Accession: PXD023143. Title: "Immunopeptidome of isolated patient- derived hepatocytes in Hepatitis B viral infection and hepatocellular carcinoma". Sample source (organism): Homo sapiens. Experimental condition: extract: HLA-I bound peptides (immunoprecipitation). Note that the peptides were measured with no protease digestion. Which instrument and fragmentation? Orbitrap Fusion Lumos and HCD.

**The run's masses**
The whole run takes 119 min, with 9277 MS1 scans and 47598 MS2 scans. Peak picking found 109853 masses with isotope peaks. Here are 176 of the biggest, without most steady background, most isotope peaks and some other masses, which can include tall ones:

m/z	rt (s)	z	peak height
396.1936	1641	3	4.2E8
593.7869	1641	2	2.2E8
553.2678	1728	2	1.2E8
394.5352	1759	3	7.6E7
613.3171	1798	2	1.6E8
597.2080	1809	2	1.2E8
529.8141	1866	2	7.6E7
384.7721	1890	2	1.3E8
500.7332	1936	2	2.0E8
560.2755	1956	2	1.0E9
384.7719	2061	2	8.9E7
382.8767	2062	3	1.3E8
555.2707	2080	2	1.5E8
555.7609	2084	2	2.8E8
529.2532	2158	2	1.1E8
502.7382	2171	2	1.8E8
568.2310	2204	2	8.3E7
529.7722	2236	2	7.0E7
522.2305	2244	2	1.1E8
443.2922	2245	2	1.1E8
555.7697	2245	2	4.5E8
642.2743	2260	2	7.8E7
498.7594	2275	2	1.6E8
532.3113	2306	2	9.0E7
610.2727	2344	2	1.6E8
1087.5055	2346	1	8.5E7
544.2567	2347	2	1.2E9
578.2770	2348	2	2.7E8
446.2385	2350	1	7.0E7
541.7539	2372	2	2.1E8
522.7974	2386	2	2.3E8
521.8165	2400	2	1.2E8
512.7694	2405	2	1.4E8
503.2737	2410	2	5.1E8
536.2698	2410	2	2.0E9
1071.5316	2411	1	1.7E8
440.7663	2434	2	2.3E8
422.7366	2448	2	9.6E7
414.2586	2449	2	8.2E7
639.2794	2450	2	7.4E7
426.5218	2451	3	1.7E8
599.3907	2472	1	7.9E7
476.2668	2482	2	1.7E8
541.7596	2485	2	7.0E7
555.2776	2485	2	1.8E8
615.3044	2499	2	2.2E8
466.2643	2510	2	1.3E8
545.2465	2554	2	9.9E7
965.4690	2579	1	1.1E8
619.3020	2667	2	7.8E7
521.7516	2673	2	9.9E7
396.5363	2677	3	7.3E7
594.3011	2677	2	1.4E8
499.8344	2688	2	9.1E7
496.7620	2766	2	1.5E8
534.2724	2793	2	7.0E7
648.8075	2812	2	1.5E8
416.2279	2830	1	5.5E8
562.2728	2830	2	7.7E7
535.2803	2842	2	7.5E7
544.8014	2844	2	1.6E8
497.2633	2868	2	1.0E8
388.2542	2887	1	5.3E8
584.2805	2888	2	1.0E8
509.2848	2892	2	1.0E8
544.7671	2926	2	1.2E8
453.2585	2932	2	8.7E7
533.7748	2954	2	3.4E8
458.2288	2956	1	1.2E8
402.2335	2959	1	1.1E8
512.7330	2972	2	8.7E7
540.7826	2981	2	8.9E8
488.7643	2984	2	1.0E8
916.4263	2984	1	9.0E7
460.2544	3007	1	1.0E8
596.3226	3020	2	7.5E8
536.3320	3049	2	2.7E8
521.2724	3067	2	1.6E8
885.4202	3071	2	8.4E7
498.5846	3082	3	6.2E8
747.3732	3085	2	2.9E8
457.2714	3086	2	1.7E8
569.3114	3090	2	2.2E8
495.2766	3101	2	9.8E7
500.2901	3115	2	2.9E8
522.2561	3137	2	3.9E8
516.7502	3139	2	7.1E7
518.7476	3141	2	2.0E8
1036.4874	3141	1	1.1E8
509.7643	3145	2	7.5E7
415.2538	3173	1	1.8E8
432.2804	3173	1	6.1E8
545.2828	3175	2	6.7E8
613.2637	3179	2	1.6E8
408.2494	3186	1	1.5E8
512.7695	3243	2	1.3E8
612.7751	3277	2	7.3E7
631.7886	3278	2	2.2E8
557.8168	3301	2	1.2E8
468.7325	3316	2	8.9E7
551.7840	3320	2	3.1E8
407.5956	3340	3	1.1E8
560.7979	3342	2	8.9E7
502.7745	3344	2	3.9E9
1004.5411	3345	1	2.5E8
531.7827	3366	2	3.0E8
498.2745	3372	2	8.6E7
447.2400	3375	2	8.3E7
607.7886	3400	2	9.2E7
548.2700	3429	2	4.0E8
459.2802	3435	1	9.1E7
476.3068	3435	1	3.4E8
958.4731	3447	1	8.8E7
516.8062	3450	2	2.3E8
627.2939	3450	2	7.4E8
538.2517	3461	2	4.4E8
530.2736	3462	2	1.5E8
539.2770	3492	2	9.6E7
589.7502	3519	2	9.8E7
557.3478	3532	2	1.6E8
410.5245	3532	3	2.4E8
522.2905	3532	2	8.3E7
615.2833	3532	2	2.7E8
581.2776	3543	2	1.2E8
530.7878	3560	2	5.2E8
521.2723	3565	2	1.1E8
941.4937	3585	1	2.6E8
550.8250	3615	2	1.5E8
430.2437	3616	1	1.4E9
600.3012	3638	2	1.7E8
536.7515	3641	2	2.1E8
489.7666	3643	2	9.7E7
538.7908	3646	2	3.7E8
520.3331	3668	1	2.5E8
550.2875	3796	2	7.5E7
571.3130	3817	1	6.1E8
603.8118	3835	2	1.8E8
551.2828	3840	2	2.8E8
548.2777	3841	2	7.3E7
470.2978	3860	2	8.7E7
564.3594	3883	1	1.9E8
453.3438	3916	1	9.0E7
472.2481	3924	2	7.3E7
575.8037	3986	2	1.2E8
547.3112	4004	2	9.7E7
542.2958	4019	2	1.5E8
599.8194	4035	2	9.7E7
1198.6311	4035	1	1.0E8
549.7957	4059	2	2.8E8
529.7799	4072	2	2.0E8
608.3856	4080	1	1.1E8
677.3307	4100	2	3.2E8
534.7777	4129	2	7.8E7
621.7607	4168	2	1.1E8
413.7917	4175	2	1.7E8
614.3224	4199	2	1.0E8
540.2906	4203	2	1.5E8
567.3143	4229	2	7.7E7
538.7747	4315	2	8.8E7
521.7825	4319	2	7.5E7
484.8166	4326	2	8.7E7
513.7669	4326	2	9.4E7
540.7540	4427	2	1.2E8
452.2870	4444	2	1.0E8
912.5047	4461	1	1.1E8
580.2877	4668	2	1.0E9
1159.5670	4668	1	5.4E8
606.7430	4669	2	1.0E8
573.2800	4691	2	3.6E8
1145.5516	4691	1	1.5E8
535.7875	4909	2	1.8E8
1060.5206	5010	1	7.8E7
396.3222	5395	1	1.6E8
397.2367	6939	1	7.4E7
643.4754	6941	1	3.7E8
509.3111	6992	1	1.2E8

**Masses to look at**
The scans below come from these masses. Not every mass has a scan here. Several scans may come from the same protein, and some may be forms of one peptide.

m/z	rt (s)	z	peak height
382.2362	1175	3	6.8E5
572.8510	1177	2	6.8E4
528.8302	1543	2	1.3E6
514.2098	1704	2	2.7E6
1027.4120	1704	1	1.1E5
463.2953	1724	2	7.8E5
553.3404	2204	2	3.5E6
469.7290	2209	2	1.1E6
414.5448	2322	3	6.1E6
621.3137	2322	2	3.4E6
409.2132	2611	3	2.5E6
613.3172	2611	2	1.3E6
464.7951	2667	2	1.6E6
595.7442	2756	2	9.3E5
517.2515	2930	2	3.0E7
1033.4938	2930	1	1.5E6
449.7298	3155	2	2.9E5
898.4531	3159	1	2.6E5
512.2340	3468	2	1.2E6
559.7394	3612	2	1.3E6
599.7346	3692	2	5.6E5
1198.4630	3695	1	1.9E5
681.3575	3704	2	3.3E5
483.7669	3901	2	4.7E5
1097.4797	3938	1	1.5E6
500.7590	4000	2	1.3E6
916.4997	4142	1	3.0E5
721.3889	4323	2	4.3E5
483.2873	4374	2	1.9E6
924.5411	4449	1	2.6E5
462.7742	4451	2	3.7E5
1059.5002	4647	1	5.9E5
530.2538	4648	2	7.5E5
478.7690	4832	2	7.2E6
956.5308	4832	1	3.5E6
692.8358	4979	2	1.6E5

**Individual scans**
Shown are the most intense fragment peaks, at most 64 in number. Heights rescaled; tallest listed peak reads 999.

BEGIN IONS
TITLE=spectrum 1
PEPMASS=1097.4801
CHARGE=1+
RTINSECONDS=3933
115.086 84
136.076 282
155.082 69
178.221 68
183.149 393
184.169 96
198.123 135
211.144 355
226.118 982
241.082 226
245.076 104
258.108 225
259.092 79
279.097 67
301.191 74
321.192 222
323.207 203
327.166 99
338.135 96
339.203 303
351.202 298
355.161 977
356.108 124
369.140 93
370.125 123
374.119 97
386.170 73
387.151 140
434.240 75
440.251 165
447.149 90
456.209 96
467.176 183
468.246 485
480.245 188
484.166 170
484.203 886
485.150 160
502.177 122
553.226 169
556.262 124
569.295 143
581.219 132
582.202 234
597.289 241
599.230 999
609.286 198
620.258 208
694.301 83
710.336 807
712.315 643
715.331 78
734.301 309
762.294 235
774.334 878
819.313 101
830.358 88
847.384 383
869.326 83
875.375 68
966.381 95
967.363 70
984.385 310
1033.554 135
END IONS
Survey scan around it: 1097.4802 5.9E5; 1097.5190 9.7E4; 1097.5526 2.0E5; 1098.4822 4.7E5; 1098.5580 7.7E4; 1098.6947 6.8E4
Fragment matches: y(3)+ +YGF = 386.170, y(8)+ = 984.385, b(2)+ +LP = 211.144, b(3)+ +Q = 339.203, b(4)+ +E = 468.246, b(5)+ +E = 597.289, b(6)+ +D = 712.315, b(7)+ +Y = 875.375, y(7)-H2O+ = 869.326, y(8)-H2O+ = 966.381, y(8)-NH3+ = 967.363, b(6)-H2O+ = 694.301, a(2)+ = 183.149, a(4)+ = 440.251, a(5)+ = 569.295, a(7)+ = 847.384, internal-PQE = 355.161, internal-EED-H2O = 356.108, internal-QEE-H2O = 369.140, internal-EED = 374.119, internal-QEE = 387.151, internal-PQEE = 484.203, internal-QEED = 502.177, internal-PQEED = 599.230, internal-PQEEDY = 762.294, immonium Y = 136.076
Best match: LPQEEDYGF (confidence 99%)

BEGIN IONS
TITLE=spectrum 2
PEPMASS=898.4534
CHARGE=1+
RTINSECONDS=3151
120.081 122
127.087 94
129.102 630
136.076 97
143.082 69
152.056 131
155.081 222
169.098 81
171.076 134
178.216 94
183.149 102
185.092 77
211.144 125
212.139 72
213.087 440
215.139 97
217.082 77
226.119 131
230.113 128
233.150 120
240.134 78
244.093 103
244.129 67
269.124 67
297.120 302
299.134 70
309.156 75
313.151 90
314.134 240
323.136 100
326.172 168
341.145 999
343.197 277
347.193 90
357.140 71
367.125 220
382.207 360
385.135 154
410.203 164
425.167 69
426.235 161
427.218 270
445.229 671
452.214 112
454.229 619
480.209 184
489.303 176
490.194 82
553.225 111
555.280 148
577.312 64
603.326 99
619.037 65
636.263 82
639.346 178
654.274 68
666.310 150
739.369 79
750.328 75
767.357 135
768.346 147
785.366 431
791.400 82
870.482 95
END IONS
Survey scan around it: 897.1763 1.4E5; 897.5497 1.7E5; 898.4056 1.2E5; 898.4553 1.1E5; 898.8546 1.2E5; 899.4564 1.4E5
Fragment matches: y(2)+ +TL = 233.150, y(4)+ +PD = 445.229, y(7)+ +PDQ = 785.366, b(2)+ +IP = 211.144, b(3)+ +D = 326.172, b(4)+ +Q = 454.229, b(6)+ +PD = 666.310, b(7)+ +T = 767.357, y(2)-H2O+ = 215.139, y(4)-H2O+ = 427.218, y(5)-H2O+ = 555.280, y(7)-NH3+ = 768.346, b(7)-NH3+ = 750.328, a(2)+ = 183.149, a(4)+ = 426.235, internal-PDT = 314.134, internal-PDQ = 341.145, internal-PDQPD = 553.225, internal-PDQPDT = 654.274
Best match: IPDQPDTL (confidence 95%)

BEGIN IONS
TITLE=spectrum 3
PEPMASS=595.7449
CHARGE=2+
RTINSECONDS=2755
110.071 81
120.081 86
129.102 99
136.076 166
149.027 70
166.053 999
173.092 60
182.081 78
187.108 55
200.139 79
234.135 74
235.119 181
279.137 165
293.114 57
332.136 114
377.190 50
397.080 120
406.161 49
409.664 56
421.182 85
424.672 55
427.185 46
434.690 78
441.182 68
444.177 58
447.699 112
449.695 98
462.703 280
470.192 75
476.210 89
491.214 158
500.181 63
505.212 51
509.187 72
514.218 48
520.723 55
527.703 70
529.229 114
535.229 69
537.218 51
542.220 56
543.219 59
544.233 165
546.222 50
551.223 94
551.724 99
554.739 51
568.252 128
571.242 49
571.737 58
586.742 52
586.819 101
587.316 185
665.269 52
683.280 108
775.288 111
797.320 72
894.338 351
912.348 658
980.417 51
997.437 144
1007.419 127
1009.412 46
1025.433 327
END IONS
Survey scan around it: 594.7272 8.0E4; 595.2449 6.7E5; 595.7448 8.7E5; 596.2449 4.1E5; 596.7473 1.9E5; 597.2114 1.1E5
Fragment matches: y(1)+ +M[+15.9949] = 166.053, y(2)+ +L = 279.137, b(2)+ +HP = 235.119, b(4)+ +DA = 421.182, b(5)+ +F = 568.252, b(6)+ +D = 683.280, b(7)+ +N = 797.320, b(8)+ +D = 912.348, b(9)+ +L = 1025.433, b(3)-H2O+ = 332.136, b(6)-H2O+ = 665.269, b(8)-H2O+ = 894.338, b(9)-H2O+ = 1007.419, a(9)+ = 997.437, p-H2O++ = 586.742, internal-PDAFD = 546.222, immonium H = 110.071, immonium F = 120.081
Best match: HPDAFDNDLM[+15.9949] (confidence 99%)

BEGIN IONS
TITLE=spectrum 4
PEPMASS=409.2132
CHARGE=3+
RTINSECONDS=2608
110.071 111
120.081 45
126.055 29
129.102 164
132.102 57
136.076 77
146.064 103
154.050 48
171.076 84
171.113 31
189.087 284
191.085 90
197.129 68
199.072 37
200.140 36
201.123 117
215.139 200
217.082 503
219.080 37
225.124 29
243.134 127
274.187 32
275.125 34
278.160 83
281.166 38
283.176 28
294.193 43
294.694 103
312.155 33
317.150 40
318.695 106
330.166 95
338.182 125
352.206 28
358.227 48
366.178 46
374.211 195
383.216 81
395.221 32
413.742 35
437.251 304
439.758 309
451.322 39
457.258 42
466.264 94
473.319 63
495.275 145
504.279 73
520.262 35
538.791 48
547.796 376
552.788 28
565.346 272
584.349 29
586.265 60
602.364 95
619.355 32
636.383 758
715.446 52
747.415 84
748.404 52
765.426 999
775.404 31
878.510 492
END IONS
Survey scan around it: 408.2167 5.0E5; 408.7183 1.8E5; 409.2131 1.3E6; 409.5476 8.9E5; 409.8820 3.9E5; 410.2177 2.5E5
Fragment matches: y(2)+ +RY = 338.182, y(3)+ +V = 437.251, y(4)+ +K = 565.346, y(4)++ = 283.176, y(5)+ +A = 636.383, y(5)++ = 318.695, y(6)+ +E = 765.426, y(6)++ = 383.216, y(7)+ +I = 878.510, y(7)++ = 439.758, y(8)++ +E = 504.279, y(9)++ +S = 547.796, b(2)+ +MS = 219.080, y(5)-NH3+ = 619.355, y(6)-H2O+ = 747.415, y(6)-NH3+ = 748.404, y(6)-H2O++ = 374.211, y(8)-H2O++ = 495.275, y(9)-H2O++ = 538.791, a(2)+ = 191.085, internal-SE-CO = 189.087, internal-SE-H2O = 199.072, internal-AK = 200.140, internal-EI-CO = 215.139, internal-SE = 217.082, internal-EI-H2O = 225.124, internal-EI = 243.134, internal-SEI-H2O = 312.155, internal-SEI = 330.166, immonium Y = 136.076
Best match: MSEIEAKVRY (confidence 99%)

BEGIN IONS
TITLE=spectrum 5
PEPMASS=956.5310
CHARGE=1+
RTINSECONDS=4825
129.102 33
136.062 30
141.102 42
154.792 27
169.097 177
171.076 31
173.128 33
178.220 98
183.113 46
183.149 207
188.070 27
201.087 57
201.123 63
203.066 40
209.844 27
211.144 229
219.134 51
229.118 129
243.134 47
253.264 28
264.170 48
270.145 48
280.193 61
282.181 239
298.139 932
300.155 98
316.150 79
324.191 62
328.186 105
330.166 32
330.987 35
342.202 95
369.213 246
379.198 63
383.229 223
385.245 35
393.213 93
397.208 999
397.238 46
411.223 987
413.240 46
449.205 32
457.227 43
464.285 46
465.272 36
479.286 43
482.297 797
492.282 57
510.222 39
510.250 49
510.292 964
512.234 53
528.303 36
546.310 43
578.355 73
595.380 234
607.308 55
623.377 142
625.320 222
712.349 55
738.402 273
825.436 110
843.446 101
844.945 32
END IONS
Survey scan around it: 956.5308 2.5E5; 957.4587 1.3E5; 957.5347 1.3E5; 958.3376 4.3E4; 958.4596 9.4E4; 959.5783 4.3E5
Fragment matches: y(2)+ +SL = 219.134, y(5)+ +VLD = 546.310, y(8)+ +PAE = 843.446, b(2)+ +LP = 211.144, b(3)+ +A = 282.181, b(4)+ +E = 411.223, b(5)+ +V = 510.292, b(6)+ +L = 623.377, b(7)+ +D = 738.402, b(8)+ +S = 825.436, y(2)-H2O+ = 201.123, y(3)-H2O+ = 316.150, y(5)-H2O+ = 528.303, b(4)-H2O+ = 393.213, b(5)-H2O+ = 492.282, a(2)+ = 183.149, a(4)+ = 383.229, a(5)+ = 482.297, a(6)+ = 595.380, internal-PAE = 298.139, internal-AEV = 300.155, internal-EVL-H2O = 324.191, internal-VLD = 328.186, internal-EVL = 342.202, internal-PAEV = 397.208, internal-AEVL = 413.240, internal-EVLD = 457.227, internal-PAEVLD = 625.320
Best match: LPAEVLDSL (confidence 99%)

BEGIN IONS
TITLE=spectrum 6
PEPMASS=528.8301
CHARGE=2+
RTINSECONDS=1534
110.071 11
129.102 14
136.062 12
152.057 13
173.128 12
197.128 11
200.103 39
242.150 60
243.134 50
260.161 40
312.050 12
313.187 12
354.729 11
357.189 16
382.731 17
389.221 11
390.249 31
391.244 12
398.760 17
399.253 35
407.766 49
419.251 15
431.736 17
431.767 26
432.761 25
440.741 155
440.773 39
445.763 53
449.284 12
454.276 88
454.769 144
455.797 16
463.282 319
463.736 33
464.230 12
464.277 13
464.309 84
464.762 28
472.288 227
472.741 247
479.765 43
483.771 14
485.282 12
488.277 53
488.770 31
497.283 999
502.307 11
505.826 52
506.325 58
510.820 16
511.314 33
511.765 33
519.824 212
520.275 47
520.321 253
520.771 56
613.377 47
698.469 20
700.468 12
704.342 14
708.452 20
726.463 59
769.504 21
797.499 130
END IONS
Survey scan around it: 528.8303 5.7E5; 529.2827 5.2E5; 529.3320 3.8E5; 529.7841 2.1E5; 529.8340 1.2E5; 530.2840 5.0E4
Fragment matches: y(2)+ +QI = 260.161, y(6)+ = 700.468, y(8)++ +AR = 464.309, b(3)+ +EAR = 357.189, b(4)+ +K = 485.282, b(5)+ +K = 613.377, b(6)+ +L = 726.463, b(7)+ +A = 797.499, b(7)++ = 399.253, b(8)++ +Q = 463.282, y(2)-H2O+ = 242.150, y(2)-NH3+ = 243.134, y(3)-H2O+ = 313.187, y(8)-NH3++ = 455.797, b(6)-H2O+ = 708.452, b(6)-H2O++ = 354.729, b(7)-H2O++ = 390.249, b(8)-H2O++ = 454.276, b(8)-NH3++ = 454.769, a(6)+ = 698.469, a(7)+ = 769.504, p-H2O++ = 519.824, p-NH3++ = 520.321
Best match: EARKKLAQI (confidence 99%)

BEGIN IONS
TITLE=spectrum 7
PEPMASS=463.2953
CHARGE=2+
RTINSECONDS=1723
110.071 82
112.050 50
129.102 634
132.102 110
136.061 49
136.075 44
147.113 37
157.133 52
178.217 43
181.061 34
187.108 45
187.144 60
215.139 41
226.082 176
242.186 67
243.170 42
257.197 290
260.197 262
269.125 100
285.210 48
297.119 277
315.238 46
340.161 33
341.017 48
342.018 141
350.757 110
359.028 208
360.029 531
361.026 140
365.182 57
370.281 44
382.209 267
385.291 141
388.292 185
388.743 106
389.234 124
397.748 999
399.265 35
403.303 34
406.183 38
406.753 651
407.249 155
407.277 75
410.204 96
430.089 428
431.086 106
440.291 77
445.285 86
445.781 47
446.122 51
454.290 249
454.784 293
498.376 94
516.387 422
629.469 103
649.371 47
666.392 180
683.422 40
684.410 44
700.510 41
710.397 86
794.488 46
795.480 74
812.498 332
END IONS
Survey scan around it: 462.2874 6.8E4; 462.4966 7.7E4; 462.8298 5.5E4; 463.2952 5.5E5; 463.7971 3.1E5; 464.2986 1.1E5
Fragment matches: y(1)+ +L = 132.102, y(2)+ +K = 260.197, y(3)+ +K = 388.292, y(4)+ +K = 516.387, y(5)+ +I = 629.469, y(5)++ = 315.238, y(6)+ +A = 700.510, y(6)++ = 350.757, b(2)+ +[-17.0265]-QN = 226.082, b(3)+ +A = 297.119, b(4)+ +I = 410.204, b(6)+ +KK = 666.392, b(7)+ +K = 794.488, b(7)++ = 397.748, y(2)-H2O+ = 242.186, y(2)-NH3+ = 243.170, y(3)-H2O+ = 370.281, y(4)-H2O+ = 498.376, y(7)-NH3++ = 399.265, b(6)-NH3+ = 649.371, b(7)-H2O++ = 388.743, b(7)-NH3++ = 389.234, a(3)+ = 269.125, a(4)+ = 382.209, p-H2O++ = 454.290, p-NH3++ = 454.784, internal-KK = 257.197, internal-KKK = 385.291
Best match: [-17.0265]-QNAIKKKL (confidence 65%); [-17.0265]-QNAIKKKI (confidence 30%)
Mass alone cannot separate the I and L versions.

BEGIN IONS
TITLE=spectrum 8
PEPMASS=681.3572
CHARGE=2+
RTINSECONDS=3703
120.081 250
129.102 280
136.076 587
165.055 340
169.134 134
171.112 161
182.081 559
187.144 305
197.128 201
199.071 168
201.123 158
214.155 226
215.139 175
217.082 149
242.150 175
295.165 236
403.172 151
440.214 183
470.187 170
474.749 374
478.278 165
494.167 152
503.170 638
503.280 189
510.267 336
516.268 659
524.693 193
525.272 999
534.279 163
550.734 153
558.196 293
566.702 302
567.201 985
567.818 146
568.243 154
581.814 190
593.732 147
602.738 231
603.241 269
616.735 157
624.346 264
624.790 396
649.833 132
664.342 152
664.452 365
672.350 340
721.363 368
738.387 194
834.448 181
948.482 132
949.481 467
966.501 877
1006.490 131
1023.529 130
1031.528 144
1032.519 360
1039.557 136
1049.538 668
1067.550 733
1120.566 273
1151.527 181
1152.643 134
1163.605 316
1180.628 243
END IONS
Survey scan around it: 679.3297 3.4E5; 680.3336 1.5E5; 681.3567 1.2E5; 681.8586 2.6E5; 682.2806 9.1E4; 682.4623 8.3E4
Fragment matches: y(1)+ +Y = 182.081, y(2)+ +L = 295.165, y(10)+ = 1120.566, b(2)+ +QL = 242.150, b(5)+ +ERP = 624.346, b(7)+ +GG = 738.387, b(9)+ +LD = 966.501, b(10)+ +T = 1067.550, b(10)++ = 534.279, b(11)+ +L = 1180.628, b(4)-NH3+ = 510.267, b(6)-NH3+ = 664.342, b(7)-NH3+ = 721.363, b(8)-NH3+ = 834.448, b(9)-H2O+ = 948.482, b(9)-NH3+ = 949.481, b(9)-H2O++ = 474.749, b(10)-H2O+ = 1049.538, b(10)-H2O++ = 525.272, b(11)-NH3+ = 1163.605, b(11)-H2O++ = 581.814, a(2)+ = 214.155, a(10)+ = 1039.557, a(11)+ = 1152.643, p-H2O++ = 672.350, internal-GL = 171.112, internal-TL-CO = 187.144, internal-TL-H2O = 197.128, internal-DT-H2O = 199.071, internal-TL = 215.139, internal-DT = 217.082, internal-PGGLD = 440.214, immonium Y = 136.076
Best match: QLERPGGLDTLY (confidence 99%)

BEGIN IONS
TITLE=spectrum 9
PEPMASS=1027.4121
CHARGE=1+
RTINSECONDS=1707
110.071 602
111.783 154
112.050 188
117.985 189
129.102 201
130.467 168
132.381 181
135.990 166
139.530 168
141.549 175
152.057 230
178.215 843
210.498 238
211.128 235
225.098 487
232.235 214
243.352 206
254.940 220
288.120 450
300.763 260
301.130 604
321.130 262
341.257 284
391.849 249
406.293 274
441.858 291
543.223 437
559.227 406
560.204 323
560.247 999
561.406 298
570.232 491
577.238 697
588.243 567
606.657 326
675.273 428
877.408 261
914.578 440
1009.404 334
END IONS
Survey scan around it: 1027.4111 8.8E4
Fragment matches: y(5)+ = 577.238, b(3)+ +TAD = 288.120, b(5)+ +YH = 588.243, b(6)+ +S = 675.273, y(5)-H2O+ = 559.227, y(5)-NH3+ = 560.204, b(5)-H2O+ = 570.232, a(5)+ = 560.247, p-H2O+ = 1009.404, immonium H = 110.071
Best match: TADYHSNGY (confidence 99%)

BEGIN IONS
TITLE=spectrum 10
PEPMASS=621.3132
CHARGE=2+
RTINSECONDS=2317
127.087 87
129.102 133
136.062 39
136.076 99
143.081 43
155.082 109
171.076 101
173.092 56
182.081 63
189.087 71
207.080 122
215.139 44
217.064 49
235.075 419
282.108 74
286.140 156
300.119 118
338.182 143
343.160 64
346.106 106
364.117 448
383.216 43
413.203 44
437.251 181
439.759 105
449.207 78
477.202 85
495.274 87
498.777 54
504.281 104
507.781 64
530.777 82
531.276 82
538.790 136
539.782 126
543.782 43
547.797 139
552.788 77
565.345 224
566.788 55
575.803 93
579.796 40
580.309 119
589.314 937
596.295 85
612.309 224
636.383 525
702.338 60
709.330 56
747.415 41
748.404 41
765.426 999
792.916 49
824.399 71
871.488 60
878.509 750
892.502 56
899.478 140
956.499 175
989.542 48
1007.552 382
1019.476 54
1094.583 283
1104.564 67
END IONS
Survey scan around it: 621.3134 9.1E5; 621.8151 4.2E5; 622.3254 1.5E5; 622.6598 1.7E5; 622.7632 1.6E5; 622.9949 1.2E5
Relative to scan 4, this peptide measures about 15.99 Da heavier. Recurring here: that scan's y(4)+, y(5)+, y(6)+, y(6)++, y(7)+, y(7)++, y(8)++ and y(9)++. Shifted by that mass: that scan's b(2)+ to 235.075.
Fragment matches: y(1)+ +Y = 182.081, y(2)+ +R = 338.182, y(3)+ +V = 437.251, y(4)+ +K = 565.345, y(5)+ +A = 636.383, y(6)+ +E = 765.426, y(6)++ = 383.216, y(7)+ +I = 878.509, y(7)++ = 439.759, y(8)+ +E = 1007.552, y(8)++ = 504.281, y(9)+ +S = 1094.583, y(9)++ = 547.797, b(2)+ +M[+15.9949]S = 235.075, b(3)+ +E = 364.117, b(4)+ +I = 477.202, b(9)++ = 530.777, y(6)-H2O+ = 747.415, y(6)-NH3+ = 748.404, y(8)-H2O+ = 989.542, y(8)-H2O++ = 495.274, y(9)-H2O++ = 538.790, b(2)-CH4SO+ = 171.076, b(2)-H2O+ = 217.064, b(3)-CH4SO+ = 300.119, b(3)-H2O+ = 346.106, b(4)-CH4SO+ = 413.203, a(2)+ = 207.080, a(4)+ = 449.207, p-CH4SO++ = 589.314, p-H2O++ = 612.309, immonium Y = 136.076, b(9)++ isotope = 531.276
Best match: M[+15.9949]SEIEAKVRY (confidence 99%)

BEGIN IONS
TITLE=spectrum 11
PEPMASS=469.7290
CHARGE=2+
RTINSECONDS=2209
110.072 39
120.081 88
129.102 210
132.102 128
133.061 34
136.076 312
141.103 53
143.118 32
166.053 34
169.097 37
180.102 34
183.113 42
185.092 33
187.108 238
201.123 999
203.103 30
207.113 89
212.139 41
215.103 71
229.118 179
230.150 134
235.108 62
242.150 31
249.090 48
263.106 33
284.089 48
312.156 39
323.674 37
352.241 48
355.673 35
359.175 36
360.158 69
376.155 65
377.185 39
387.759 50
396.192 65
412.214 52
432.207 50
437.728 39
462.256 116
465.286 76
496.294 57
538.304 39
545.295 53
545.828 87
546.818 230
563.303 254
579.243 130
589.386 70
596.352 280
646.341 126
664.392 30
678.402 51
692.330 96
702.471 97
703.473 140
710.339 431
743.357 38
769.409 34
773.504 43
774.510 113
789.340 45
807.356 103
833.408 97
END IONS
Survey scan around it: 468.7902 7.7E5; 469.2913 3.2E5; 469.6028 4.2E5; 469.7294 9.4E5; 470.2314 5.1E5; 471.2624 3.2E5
Fragment matches: y(1)+ +I = 132.102, y(4)+ +KSD = 462.256, y(5)+ +T = 563.303, y(6)+ +M[+15.9949] = 710.339, y(6)++ = 355.673, y(7)++ +L = 412.214, b(2)+ +DL = 229.118, b(3)+ +M[+15.9949] = 376.155, b(6)+ +TKS = 692.330, b(7)+ +D = 807.356, y(5)-H2O+ = 545.295, y(6)-CH4SO+ = 646.341, y(6)-CH4SO++ = 323.674, b(3)-CH4SO+ = 312.156, b(7)-CH4SO+ = 743.357, b(7)-H2O+ = 789.340, a(2)+ = 201.123, p-CH4SO++ = 437.728, internal-M[+15.9949]TK-H2O = 359.175, internal-M[+15.9949]TK = 377.185, internal-TKSD = 432.207
Best match: DLM[+15.9949]TKSDI (confidence 99%)

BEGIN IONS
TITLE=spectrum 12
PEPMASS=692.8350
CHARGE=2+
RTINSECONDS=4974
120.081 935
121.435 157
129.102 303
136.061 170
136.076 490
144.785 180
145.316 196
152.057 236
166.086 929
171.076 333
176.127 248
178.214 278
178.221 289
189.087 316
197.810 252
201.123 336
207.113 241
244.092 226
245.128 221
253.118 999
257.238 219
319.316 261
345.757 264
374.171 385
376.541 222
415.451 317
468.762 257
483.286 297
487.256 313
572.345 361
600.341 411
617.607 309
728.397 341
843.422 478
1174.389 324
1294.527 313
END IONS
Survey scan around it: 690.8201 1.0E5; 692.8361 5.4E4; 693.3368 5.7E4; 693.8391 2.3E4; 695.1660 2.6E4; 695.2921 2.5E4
Fragment matches: y(1)+ +F = 166.086, y(2)+ +S = 253.118, b(2)+ +FP = 245.128, b(3)+ +E = 374.171, b(4)+ +L = 487.256, b(5)+ +I = 600.341, b(6)+ +Q = 728.397, b(7)+ +D = 843.422, a(5)+ = 572.345, internal-TS-H2O = 171.076, internal-TS = 189.087, internal-QD = 244.092, immonium F = 120.081
Best match: FPELIQDTSTSF (confidence 99%)

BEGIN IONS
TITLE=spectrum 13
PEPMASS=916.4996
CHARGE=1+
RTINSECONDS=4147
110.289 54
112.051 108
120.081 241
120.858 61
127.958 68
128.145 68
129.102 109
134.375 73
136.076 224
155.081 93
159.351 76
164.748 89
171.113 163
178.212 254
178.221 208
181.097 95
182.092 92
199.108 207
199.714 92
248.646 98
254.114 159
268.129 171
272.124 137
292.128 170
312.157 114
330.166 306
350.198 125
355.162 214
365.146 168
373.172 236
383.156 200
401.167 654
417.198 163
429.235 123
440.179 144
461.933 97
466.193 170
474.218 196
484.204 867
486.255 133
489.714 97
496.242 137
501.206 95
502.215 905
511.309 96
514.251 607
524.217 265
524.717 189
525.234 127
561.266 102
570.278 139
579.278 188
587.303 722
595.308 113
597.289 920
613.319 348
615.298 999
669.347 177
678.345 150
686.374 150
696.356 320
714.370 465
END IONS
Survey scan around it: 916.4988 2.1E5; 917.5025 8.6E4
Fragment matches: b(2)+ +TP = 199.108, b(4)+ +SS = 373.172, b(5)+ +E = 502.215, b(6)+ +L = 615.298, b(7)+ +V = 714.370, b(4)-H2O+ = 355.162, b(5)-H2O+ = 484.204, b(6)-H2O+ = 597.289, b(7)-H2O+ = 696.356, a(2)+ = 171.113, a(5)+ = 474.218, a(6)+ = 587.303, a(7)+ = 686.374, internal-PSS-H2O = 254.114, internal-PSS = 272.124, internal-SEL-H2O = 312.157, internal-SEL = 330.166, internal-PSSE = 401.167, internal-SSEL = 417.198, internal-SELV = 429.235, internal-PSSEL = 514.251, internal-PSSELV = 613.319
Best match: TPSSELVAL (confidence 90%)

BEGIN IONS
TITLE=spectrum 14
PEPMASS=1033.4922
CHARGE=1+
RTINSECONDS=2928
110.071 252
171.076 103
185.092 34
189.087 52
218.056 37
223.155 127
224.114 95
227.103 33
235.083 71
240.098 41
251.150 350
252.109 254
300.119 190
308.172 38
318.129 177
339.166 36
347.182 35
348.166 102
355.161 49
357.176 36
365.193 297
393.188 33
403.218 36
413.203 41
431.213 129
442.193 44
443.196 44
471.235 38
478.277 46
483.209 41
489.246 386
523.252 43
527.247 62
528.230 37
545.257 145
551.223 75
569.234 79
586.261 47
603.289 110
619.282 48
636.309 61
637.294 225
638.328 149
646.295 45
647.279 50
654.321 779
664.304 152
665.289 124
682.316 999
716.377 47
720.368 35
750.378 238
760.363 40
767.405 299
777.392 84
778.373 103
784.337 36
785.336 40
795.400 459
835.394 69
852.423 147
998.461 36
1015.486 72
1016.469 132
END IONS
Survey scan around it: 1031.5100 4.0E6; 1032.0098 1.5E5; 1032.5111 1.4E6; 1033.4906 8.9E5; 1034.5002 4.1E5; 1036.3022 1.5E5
Fragment matches: y(4)+ = 489.246, y(5)+ +N = 603.289, y(6)+ +L = 716.377, b(2)+ +ST = 189.087, b(3)+ +E = 318.129, b(4)+ +L = 431.213, b(5)+ +N = 545.257, b(6)+ +H = 682.316, b(7)+ +L = 795.400, b(8)+ +G = 852.423, y(4)-H2O+ = 471.235, y(5)-NH3+ = 586.261, b(4)-H2O+ = 413.203, b(5)-H2O+ = 527.247, b(5)-NH3+ = 528.230, b(6)-H2O+ = 664.304, b(6)-NH3+ = 665.289, b(7)-H2O+ = 777.392, b(7)-NH3+ = 778.373, b(8)-NH3+ = 835.394, a(4)+ = 403.218, a(6)+ = 654.321, a(7)+ = 767.405, p-H2O+ = 1015.486, p-NH3+ = 1016.469, internal-HL-CO = 223.155, internal-NH-CO = 224.114, internal-HL = 251.150, internal-NH = 252.109, internal-HLG = 308.172, internal-ELN-H2O = 339.166, internal-ELN = 357.176, internal-LNH = 365.193, internal-LNHL = 478.277, immonium H = 110.071
Best match: STELNHLGY (confidence 99%)

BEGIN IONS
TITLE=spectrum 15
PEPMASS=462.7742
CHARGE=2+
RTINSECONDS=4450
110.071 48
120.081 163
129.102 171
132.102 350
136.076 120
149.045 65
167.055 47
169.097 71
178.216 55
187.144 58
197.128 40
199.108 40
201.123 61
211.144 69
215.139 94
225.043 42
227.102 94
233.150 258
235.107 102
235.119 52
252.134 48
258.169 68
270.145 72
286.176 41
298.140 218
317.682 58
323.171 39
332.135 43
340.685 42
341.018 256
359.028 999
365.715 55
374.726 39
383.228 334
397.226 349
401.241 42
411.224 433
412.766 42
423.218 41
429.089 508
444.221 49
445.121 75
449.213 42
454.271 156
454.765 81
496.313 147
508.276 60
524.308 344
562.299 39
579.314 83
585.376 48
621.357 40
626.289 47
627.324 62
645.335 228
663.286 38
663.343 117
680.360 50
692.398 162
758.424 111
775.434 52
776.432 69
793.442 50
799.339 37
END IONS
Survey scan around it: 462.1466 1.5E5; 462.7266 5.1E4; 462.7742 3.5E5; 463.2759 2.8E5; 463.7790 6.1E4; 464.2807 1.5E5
Fragment matches: y(1)+ +L = 132.102, y(2)+ +T = 233.150, y(4)+ +PA = 401.241, b(2)+ +IP = 211.144, b(4)+ +EA = 411.224, b(5)+ +L = 524.308, b(6)+ +P = 621.357, b(7)+ +A = 692.398, b(8)+ +T = 793.442, y(2)-H2O+ = 215.139, y(3)-H2O+ = 286.176, y(4)-H2O+ = 383.228, y(5)-H2O+ = 496.313, b(8)-H2O+ = 775.434, internal-PAT-H2O = 252.134, internal-PAT = 270.145, internal-PEA = 298.140, internal-PEALP = 508.276, internal-PEALPA = 579.314
Best match: IPEALPATL (confidence 99%)

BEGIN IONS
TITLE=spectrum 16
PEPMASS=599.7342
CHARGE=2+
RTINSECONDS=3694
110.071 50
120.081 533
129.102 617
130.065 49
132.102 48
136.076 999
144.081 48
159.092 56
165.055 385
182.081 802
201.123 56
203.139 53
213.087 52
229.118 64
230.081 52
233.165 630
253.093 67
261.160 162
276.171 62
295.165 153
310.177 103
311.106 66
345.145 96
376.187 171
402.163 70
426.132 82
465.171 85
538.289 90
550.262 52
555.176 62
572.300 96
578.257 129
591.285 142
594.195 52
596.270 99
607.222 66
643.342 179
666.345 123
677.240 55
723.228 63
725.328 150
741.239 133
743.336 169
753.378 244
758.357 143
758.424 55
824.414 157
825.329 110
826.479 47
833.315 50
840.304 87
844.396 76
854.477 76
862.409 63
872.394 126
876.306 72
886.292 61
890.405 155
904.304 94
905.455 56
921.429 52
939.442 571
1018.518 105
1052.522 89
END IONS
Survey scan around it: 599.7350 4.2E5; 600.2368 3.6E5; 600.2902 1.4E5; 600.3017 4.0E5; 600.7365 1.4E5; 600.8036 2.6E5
Fragment matches: y(1)+ +Y = 182.081, y(2)+ +L = 295.165, b(2)+ +YM[+15.9949] = 311.106, b(3)+ +D = 426.132, b(4)+ +E = 555.176, b(6)+ +EG = 741.239, b(7)+ +Y = 904.304, b(6)-CH4SO+ = 677.240, b(6)-H2O+ = 723.228, b(7)-CH4SO+ = 840.304, b(7)-H2O+ = 886.292, a(7)+ = 876.306, immonium Y = 136.076
Best match: YM[+15.9949]DEEGYLY (confidence 99%)
Further peaks fit a co-eluting peptide: FLDASGAKLDY, charge 2, m/z 600.30; its peaks: b(2)+ = 261.160, b(3)+ = 376.187, y(4)+ = 538.289, y(6)+ = 666.345, y(7)+ = 753.378, y(8)+ = 824.414, y(9)+ = 939.442, b(10)+ = 1018.518, y(10)+ = 1052.522

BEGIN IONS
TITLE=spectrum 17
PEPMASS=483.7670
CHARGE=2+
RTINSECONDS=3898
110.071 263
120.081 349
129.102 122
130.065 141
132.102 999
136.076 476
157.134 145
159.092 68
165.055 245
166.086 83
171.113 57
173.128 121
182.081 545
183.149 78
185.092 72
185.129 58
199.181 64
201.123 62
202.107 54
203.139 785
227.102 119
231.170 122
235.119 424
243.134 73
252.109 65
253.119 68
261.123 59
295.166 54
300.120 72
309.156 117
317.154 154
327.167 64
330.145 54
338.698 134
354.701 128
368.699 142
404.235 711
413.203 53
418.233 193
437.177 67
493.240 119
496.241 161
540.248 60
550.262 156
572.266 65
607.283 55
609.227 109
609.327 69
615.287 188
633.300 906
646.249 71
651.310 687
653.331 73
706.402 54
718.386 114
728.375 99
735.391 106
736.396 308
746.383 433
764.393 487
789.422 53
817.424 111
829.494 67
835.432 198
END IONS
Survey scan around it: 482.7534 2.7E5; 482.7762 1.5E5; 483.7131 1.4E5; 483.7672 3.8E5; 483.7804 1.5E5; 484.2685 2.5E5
Fragment matches: y(1)+ +L = 132.102, y(2)+ +A = 203.139, b(2)+ +HP = 235.119, b(4)+ +SD = 437.177, b(5)+ +L = 550.262, b(6)+ +T = 651.310, b(7)+ +I = 764.393, b(8)+ +A = 835.432, y(2)-H2O+ = 185.129, b(6)-H2O+ = 633.300, b(6)-H2O++ = 317.154, b(7)-H2O+ = 746.383, b(8)-H2O+ = 817.424, a(7)+ = 736.396, internal-PS = 185.092, internal-PSD = 300.120, internal-PSDL = 413.203, immonium H = 110.071
Best match: HPSDLTIAL (confidence 95%)

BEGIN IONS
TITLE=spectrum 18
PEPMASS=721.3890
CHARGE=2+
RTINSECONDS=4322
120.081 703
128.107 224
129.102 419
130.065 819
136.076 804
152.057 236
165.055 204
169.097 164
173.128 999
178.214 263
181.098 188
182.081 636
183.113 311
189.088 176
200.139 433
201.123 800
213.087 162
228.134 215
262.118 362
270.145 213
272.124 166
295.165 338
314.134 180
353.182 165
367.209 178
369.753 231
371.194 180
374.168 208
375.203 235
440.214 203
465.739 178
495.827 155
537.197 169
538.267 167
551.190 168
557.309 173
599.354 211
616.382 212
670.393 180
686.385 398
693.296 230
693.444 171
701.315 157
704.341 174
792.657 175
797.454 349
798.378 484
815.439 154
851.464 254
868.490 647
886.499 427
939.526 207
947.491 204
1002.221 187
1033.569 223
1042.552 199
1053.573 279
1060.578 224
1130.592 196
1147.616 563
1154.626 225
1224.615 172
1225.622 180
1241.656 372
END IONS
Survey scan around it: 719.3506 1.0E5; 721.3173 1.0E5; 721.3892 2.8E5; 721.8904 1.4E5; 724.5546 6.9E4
Fragment matches: y(1)+ +Y = 182.081, y(2)+ +L = 295.165, y(6)+ = 797.454, y(7)+ +A = 868.490, y(8)+ +A = 939.526, y(9)+ +N = 1053.573, y(10)+ +T = 1154.626, y(11)+ +S = 1241.656, b(2)+ +VT = 201.123, b(9)+ = 886.499, b(10)+ +F = 1033.569, b(11)+ +N = 1147.616, y(4)-H2O+ = 538.267, y(7)-NH3+ = 851.464, y(11)-NH3+ = 1224.615, b(2)-H2O+ = 183.113, b(3)-H2O+ = 270.145, b(4)-H2O+ = 371.194, b(11)-NH3+ = 1130.592, a(2)+ = 173.128, internal-TS = 189.088, internal-AK = 200.139, internal-NL = 228.134, internal-FN = 262.118, internal-STNA = 374.168, internal-IFN = 375.203, immonium F = 120.081, immonium Y = 136.076, y(11)-NH3+ isotope = 1225.622
Best match: VTSTNAAKIFNLY (confidence 99%)

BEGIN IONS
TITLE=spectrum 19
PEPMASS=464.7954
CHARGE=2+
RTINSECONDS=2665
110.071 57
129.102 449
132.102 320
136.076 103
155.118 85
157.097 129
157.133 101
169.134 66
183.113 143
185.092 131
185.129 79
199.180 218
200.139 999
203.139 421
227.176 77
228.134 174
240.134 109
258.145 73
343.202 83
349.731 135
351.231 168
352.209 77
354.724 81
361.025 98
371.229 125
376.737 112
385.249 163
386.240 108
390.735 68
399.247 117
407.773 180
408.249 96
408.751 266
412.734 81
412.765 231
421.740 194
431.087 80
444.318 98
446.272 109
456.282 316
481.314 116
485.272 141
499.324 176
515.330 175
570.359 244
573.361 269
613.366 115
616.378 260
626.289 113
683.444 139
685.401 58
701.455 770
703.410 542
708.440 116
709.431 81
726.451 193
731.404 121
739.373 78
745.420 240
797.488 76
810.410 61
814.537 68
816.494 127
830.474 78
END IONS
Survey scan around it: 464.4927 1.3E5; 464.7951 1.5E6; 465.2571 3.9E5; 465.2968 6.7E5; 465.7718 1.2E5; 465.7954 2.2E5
Fragment matches: y(1)+ +L = 132.102, y(2)+ +A = 203.139, y(4)+ +KI = 444.318, y(5)+ +E = 573.361, y(6)+ +K = 701.455, y(6)++ = 351.231, y(7)+ +L = 814.537, y(7)++ = 407.773, b(2)+ +NL = 228.134, b(4)+ +KE = 485.272, b(5)+ +K = 613.366, b(6)+ +I = 726.451, b(7)+ +A = 797.488, b(7)++ = 399.247, y(2)-H2O+ = 185.129, y(6)-H2O+ = 683.444, b(6)-H2O+ = 708.440, b(6)-NH3+ = 709.431, b(6)-H2O++ = 354.724, b(7)-NH3++ = 390.735, a(2)+ = 200.139, p-NH3++ = 456.282, internal-KE-H2O = 240.134, internal-KE = 258.145, internal-LKE = 371.229, internal-KEK = 386.240, internal-LKEK = 499.324
Best match: NLKEKIAL (confidence 99%)

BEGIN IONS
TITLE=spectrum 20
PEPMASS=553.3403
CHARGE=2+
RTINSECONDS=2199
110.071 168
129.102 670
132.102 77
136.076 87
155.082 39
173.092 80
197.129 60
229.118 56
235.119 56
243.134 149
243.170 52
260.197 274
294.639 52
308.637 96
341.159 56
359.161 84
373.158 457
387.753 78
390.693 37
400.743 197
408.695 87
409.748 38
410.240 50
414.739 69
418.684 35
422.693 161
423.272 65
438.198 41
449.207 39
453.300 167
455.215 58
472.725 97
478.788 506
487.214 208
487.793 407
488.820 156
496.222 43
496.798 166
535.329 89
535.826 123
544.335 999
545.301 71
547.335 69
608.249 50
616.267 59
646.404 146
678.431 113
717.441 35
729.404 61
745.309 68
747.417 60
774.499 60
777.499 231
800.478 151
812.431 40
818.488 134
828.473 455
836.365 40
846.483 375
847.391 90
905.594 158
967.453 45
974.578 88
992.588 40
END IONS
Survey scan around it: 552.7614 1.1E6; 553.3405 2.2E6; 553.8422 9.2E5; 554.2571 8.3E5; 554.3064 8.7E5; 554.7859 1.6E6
Fragment matches: y(1)+ +L = 132.102, y(2)+ +K = 260.197, y(5)+ +RYV = 678.431, y(6)+ +V = 777.499, y(7)+ +K = 905.594, y(7)++ = 453.300, y(8)++ +A = 488.820, b(6)+ = 747.417, b(7)+ +V = 846.483, b(8)+ +K = 974.578, b(8)++ = 487.793, y(2)-NH3+ = 243.170, b(4)-H2O+ = 410.240, b(6)-H2O+ = 729.404, b(7)-H2O+ = 828.473, b(7)-H2O++ = 414.739, b(8)-H2O++ = 478.788, a(2)+ = 173.092, a(7)+ = 818.488, p-H2O++ = 544.335, internal-KVRY = 547.335, immonium Y = 136.076
Best match: EAKVRYVKL (confidence 99%)

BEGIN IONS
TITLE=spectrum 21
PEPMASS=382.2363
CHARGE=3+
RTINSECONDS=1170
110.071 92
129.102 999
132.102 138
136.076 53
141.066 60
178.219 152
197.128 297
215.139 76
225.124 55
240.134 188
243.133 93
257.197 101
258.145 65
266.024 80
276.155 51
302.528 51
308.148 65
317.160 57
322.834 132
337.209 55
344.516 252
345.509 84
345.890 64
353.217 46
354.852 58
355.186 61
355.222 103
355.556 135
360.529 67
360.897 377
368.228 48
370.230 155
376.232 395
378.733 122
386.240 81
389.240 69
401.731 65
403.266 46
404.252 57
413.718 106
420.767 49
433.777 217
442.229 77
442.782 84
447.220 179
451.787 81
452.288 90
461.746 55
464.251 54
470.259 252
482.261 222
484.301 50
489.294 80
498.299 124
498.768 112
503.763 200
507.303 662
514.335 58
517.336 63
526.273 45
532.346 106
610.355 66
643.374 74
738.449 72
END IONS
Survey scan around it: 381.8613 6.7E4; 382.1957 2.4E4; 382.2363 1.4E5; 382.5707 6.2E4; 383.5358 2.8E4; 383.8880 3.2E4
Fragment matches: y(1)+ +L = 132.102, y(3)+ +KE = 389.240, b(2)+ +KK = 257.197, b(2)++ = 129.102, b(3)+ +E = 386.240, b(4)+ +K = 514.335, b(6)++ +LE = 378.733, b(7)++ +K = 442.782, b(8)++ +E = 507.303, y(2)-H2O+ = 243.133, b(3)-H2O+ = 368.228, b(6)-H2O+ = 738.449, b(7)-H2O++ = 433.777, b(8)-H2O++ = 498.299, p-H2O+++ = 376.232
Best match: KKEKLEKEL (confidence 95%)

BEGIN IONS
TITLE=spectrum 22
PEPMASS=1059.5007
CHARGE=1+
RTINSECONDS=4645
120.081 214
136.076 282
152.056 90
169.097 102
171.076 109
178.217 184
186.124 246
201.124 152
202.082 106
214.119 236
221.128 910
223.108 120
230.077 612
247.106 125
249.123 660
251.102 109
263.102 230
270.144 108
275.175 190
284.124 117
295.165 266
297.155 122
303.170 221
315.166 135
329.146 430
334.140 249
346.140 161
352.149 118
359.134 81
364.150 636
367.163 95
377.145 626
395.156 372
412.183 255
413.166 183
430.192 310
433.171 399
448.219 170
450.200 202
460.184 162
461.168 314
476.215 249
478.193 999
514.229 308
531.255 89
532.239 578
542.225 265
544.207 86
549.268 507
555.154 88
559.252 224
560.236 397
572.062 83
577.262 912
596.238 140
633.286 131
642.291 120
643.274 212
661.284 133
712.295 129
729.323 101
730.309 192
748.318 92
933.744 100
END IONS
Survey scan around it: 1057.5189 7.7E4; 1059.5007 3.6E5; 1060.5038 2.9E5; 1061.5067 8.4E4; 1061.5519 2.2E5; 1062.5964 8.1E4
Fragment matches: y(2)+ +YL = 295.165, b(2)+ +TF = 249.123, b(3)+ +D = 364.150, b(4)+ +N = 478.193, b(5)+ +V = 577.262, b(4)-H2O+ = 460.184, b(4)-NH3+ = 461.168, b(5)-H2O+ = 559.252, b(5)-NH3+ = 560.236, b(6)-NH3+ = 661.284, b(7)-NH3+ = 748.318, a(2)+ = 221.128, a(4)+ = 450.200, a(5)+ = 549.268, internal-NVT-H2O = 297.155, internal-NVT = 315.166, internal-DNV = 329.146, internal-TSY-H2O = 334.140, internal-TSY = 352.149, internal-FDN = 377.145, internal-DNVT = 430.192, internal-FDNV = 476.215, immonium F = 120.081, immonium Y = 136.076
Best match: TFDNVTSYL (confidence 99%)

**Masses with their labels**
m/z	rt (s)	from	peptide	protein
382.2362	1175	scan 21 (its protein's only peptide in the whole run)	KKEKLEKEL	CFAP58 (rests on one peptide)
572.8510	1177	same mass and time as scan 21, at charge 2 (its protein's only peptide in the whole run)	KKEKLEKEL	CFAP58 (rests on one peptide)
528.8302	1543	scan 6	EARKKLAQI	TLN1 (or a close relative)
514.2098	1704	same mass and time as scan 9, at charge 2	TADYHSNGY	PREX1
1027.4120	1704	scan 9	TADYHSNGY	PREX1
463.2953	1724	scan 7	[-17.0265]-QNAIKKKL (I or L uncertain)	TLN1 (or a close relative)
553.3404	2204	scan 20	EAKVRYVKL	TLN1
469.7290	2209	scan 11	DLM[+15.9949]TKSDI	GTF2H3
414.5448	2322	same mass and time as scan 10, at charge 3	M[+15.9949]SEIEAKVRY	TLN1
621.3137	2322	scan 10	M[+15.9949]SEIEAKVRY	TLN1
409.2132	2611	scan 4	MSEIEAKVRY	TLN1
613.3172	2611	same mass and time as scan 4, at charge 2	MSEIEAKVRY	TLN1
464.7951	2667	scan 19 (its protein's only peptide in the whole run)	NLKEKIAL	STX8 (rests on one peptide)
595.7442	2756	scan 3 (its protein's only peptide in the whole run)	HPDAFDNDLM[+15.9949]	UCK1 (rests on one peptide)
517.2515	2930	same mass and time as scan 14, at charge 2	STELNHLGY	RHOT2
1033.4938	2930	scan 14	STELNHLGY	RHOT2
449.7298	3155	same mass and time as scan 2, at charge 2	IPDQPDTL	PREX1
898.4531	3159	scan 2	IPDQPDTL	PREX1
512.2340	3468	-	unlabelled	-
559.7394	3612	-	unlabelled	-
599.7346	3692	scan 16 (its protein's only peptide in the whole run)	YM[+15.9949]DEEGYLY	ACSS3 (rests on one peptide)
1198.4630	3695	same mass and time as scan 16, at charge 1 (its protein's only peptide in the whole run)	YM[+15.9949]DEEGYLY	ACSS3 (rests on one peptide)
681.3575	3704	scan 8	QLERPGGLDTLY	PHLPP2
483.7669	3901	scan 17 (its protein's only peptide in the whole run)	HPSDLTIAL	DAGLA (rests on one peptide)
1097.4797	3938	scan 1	LPQEEDYGF	PREX1
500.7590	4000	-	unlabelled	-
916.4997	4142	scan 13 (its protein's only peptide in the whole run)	TPSSELVAL	PHC1 (rests on one peptide)
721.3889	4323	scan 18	VTSTNAAKIFNLY	DPYS (or a close relative)
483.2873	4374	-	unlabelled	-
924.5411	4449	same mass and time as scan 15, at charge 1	IPEALPATL	PHLPP2
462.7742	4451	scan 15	IPEALPATL	PHLPP2
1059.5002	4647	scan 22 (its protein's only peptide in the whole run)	TFDNVTSYL	WDR4 (rests on one peptide)
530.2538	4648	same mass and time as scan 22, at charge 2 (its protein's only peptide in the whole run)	TFDNVTSYL	WDR4 (rests on one peptide)
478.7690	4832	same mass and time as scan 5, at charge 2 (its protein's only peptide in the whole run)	LPAEVLDSL	TGFBI (rests on one peptide)
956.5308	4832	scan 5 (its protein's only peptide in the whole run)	LPAEVLDSL	TGFBI (rests on one peptide)
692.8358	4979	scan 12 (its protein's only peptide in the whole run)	FPELIQDTSTSF	ARAP3 (rests on one peptide)

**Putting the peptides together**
- Scans 1, 2 and 9: 3 peptides of Phosphatidylinositol 3,4,5-trisphosphate-dependent Rac exchanger 1 protein (PREX1, Q8TCU6). These scans cover residues 345-353, 629-637 and 712-719 of its 1659 residues.
- Scans 4, 6, 7, 10 and 20: 4 peptides of Talin-1 (TLN1, Q9Y490). These scans cover residues 289-301, 906-913 and 2517-2525 of its 2541 residues. 2 of the peptides could also come from a close relative.
- Scans 8 and 15: 2 peptides of PH domain leucine-rich repeat-containing protein phosphatase 2 (PHLPP2, Q6ZVD8). These scans cover residues 285-296 and 730-738 of its 1323 residues.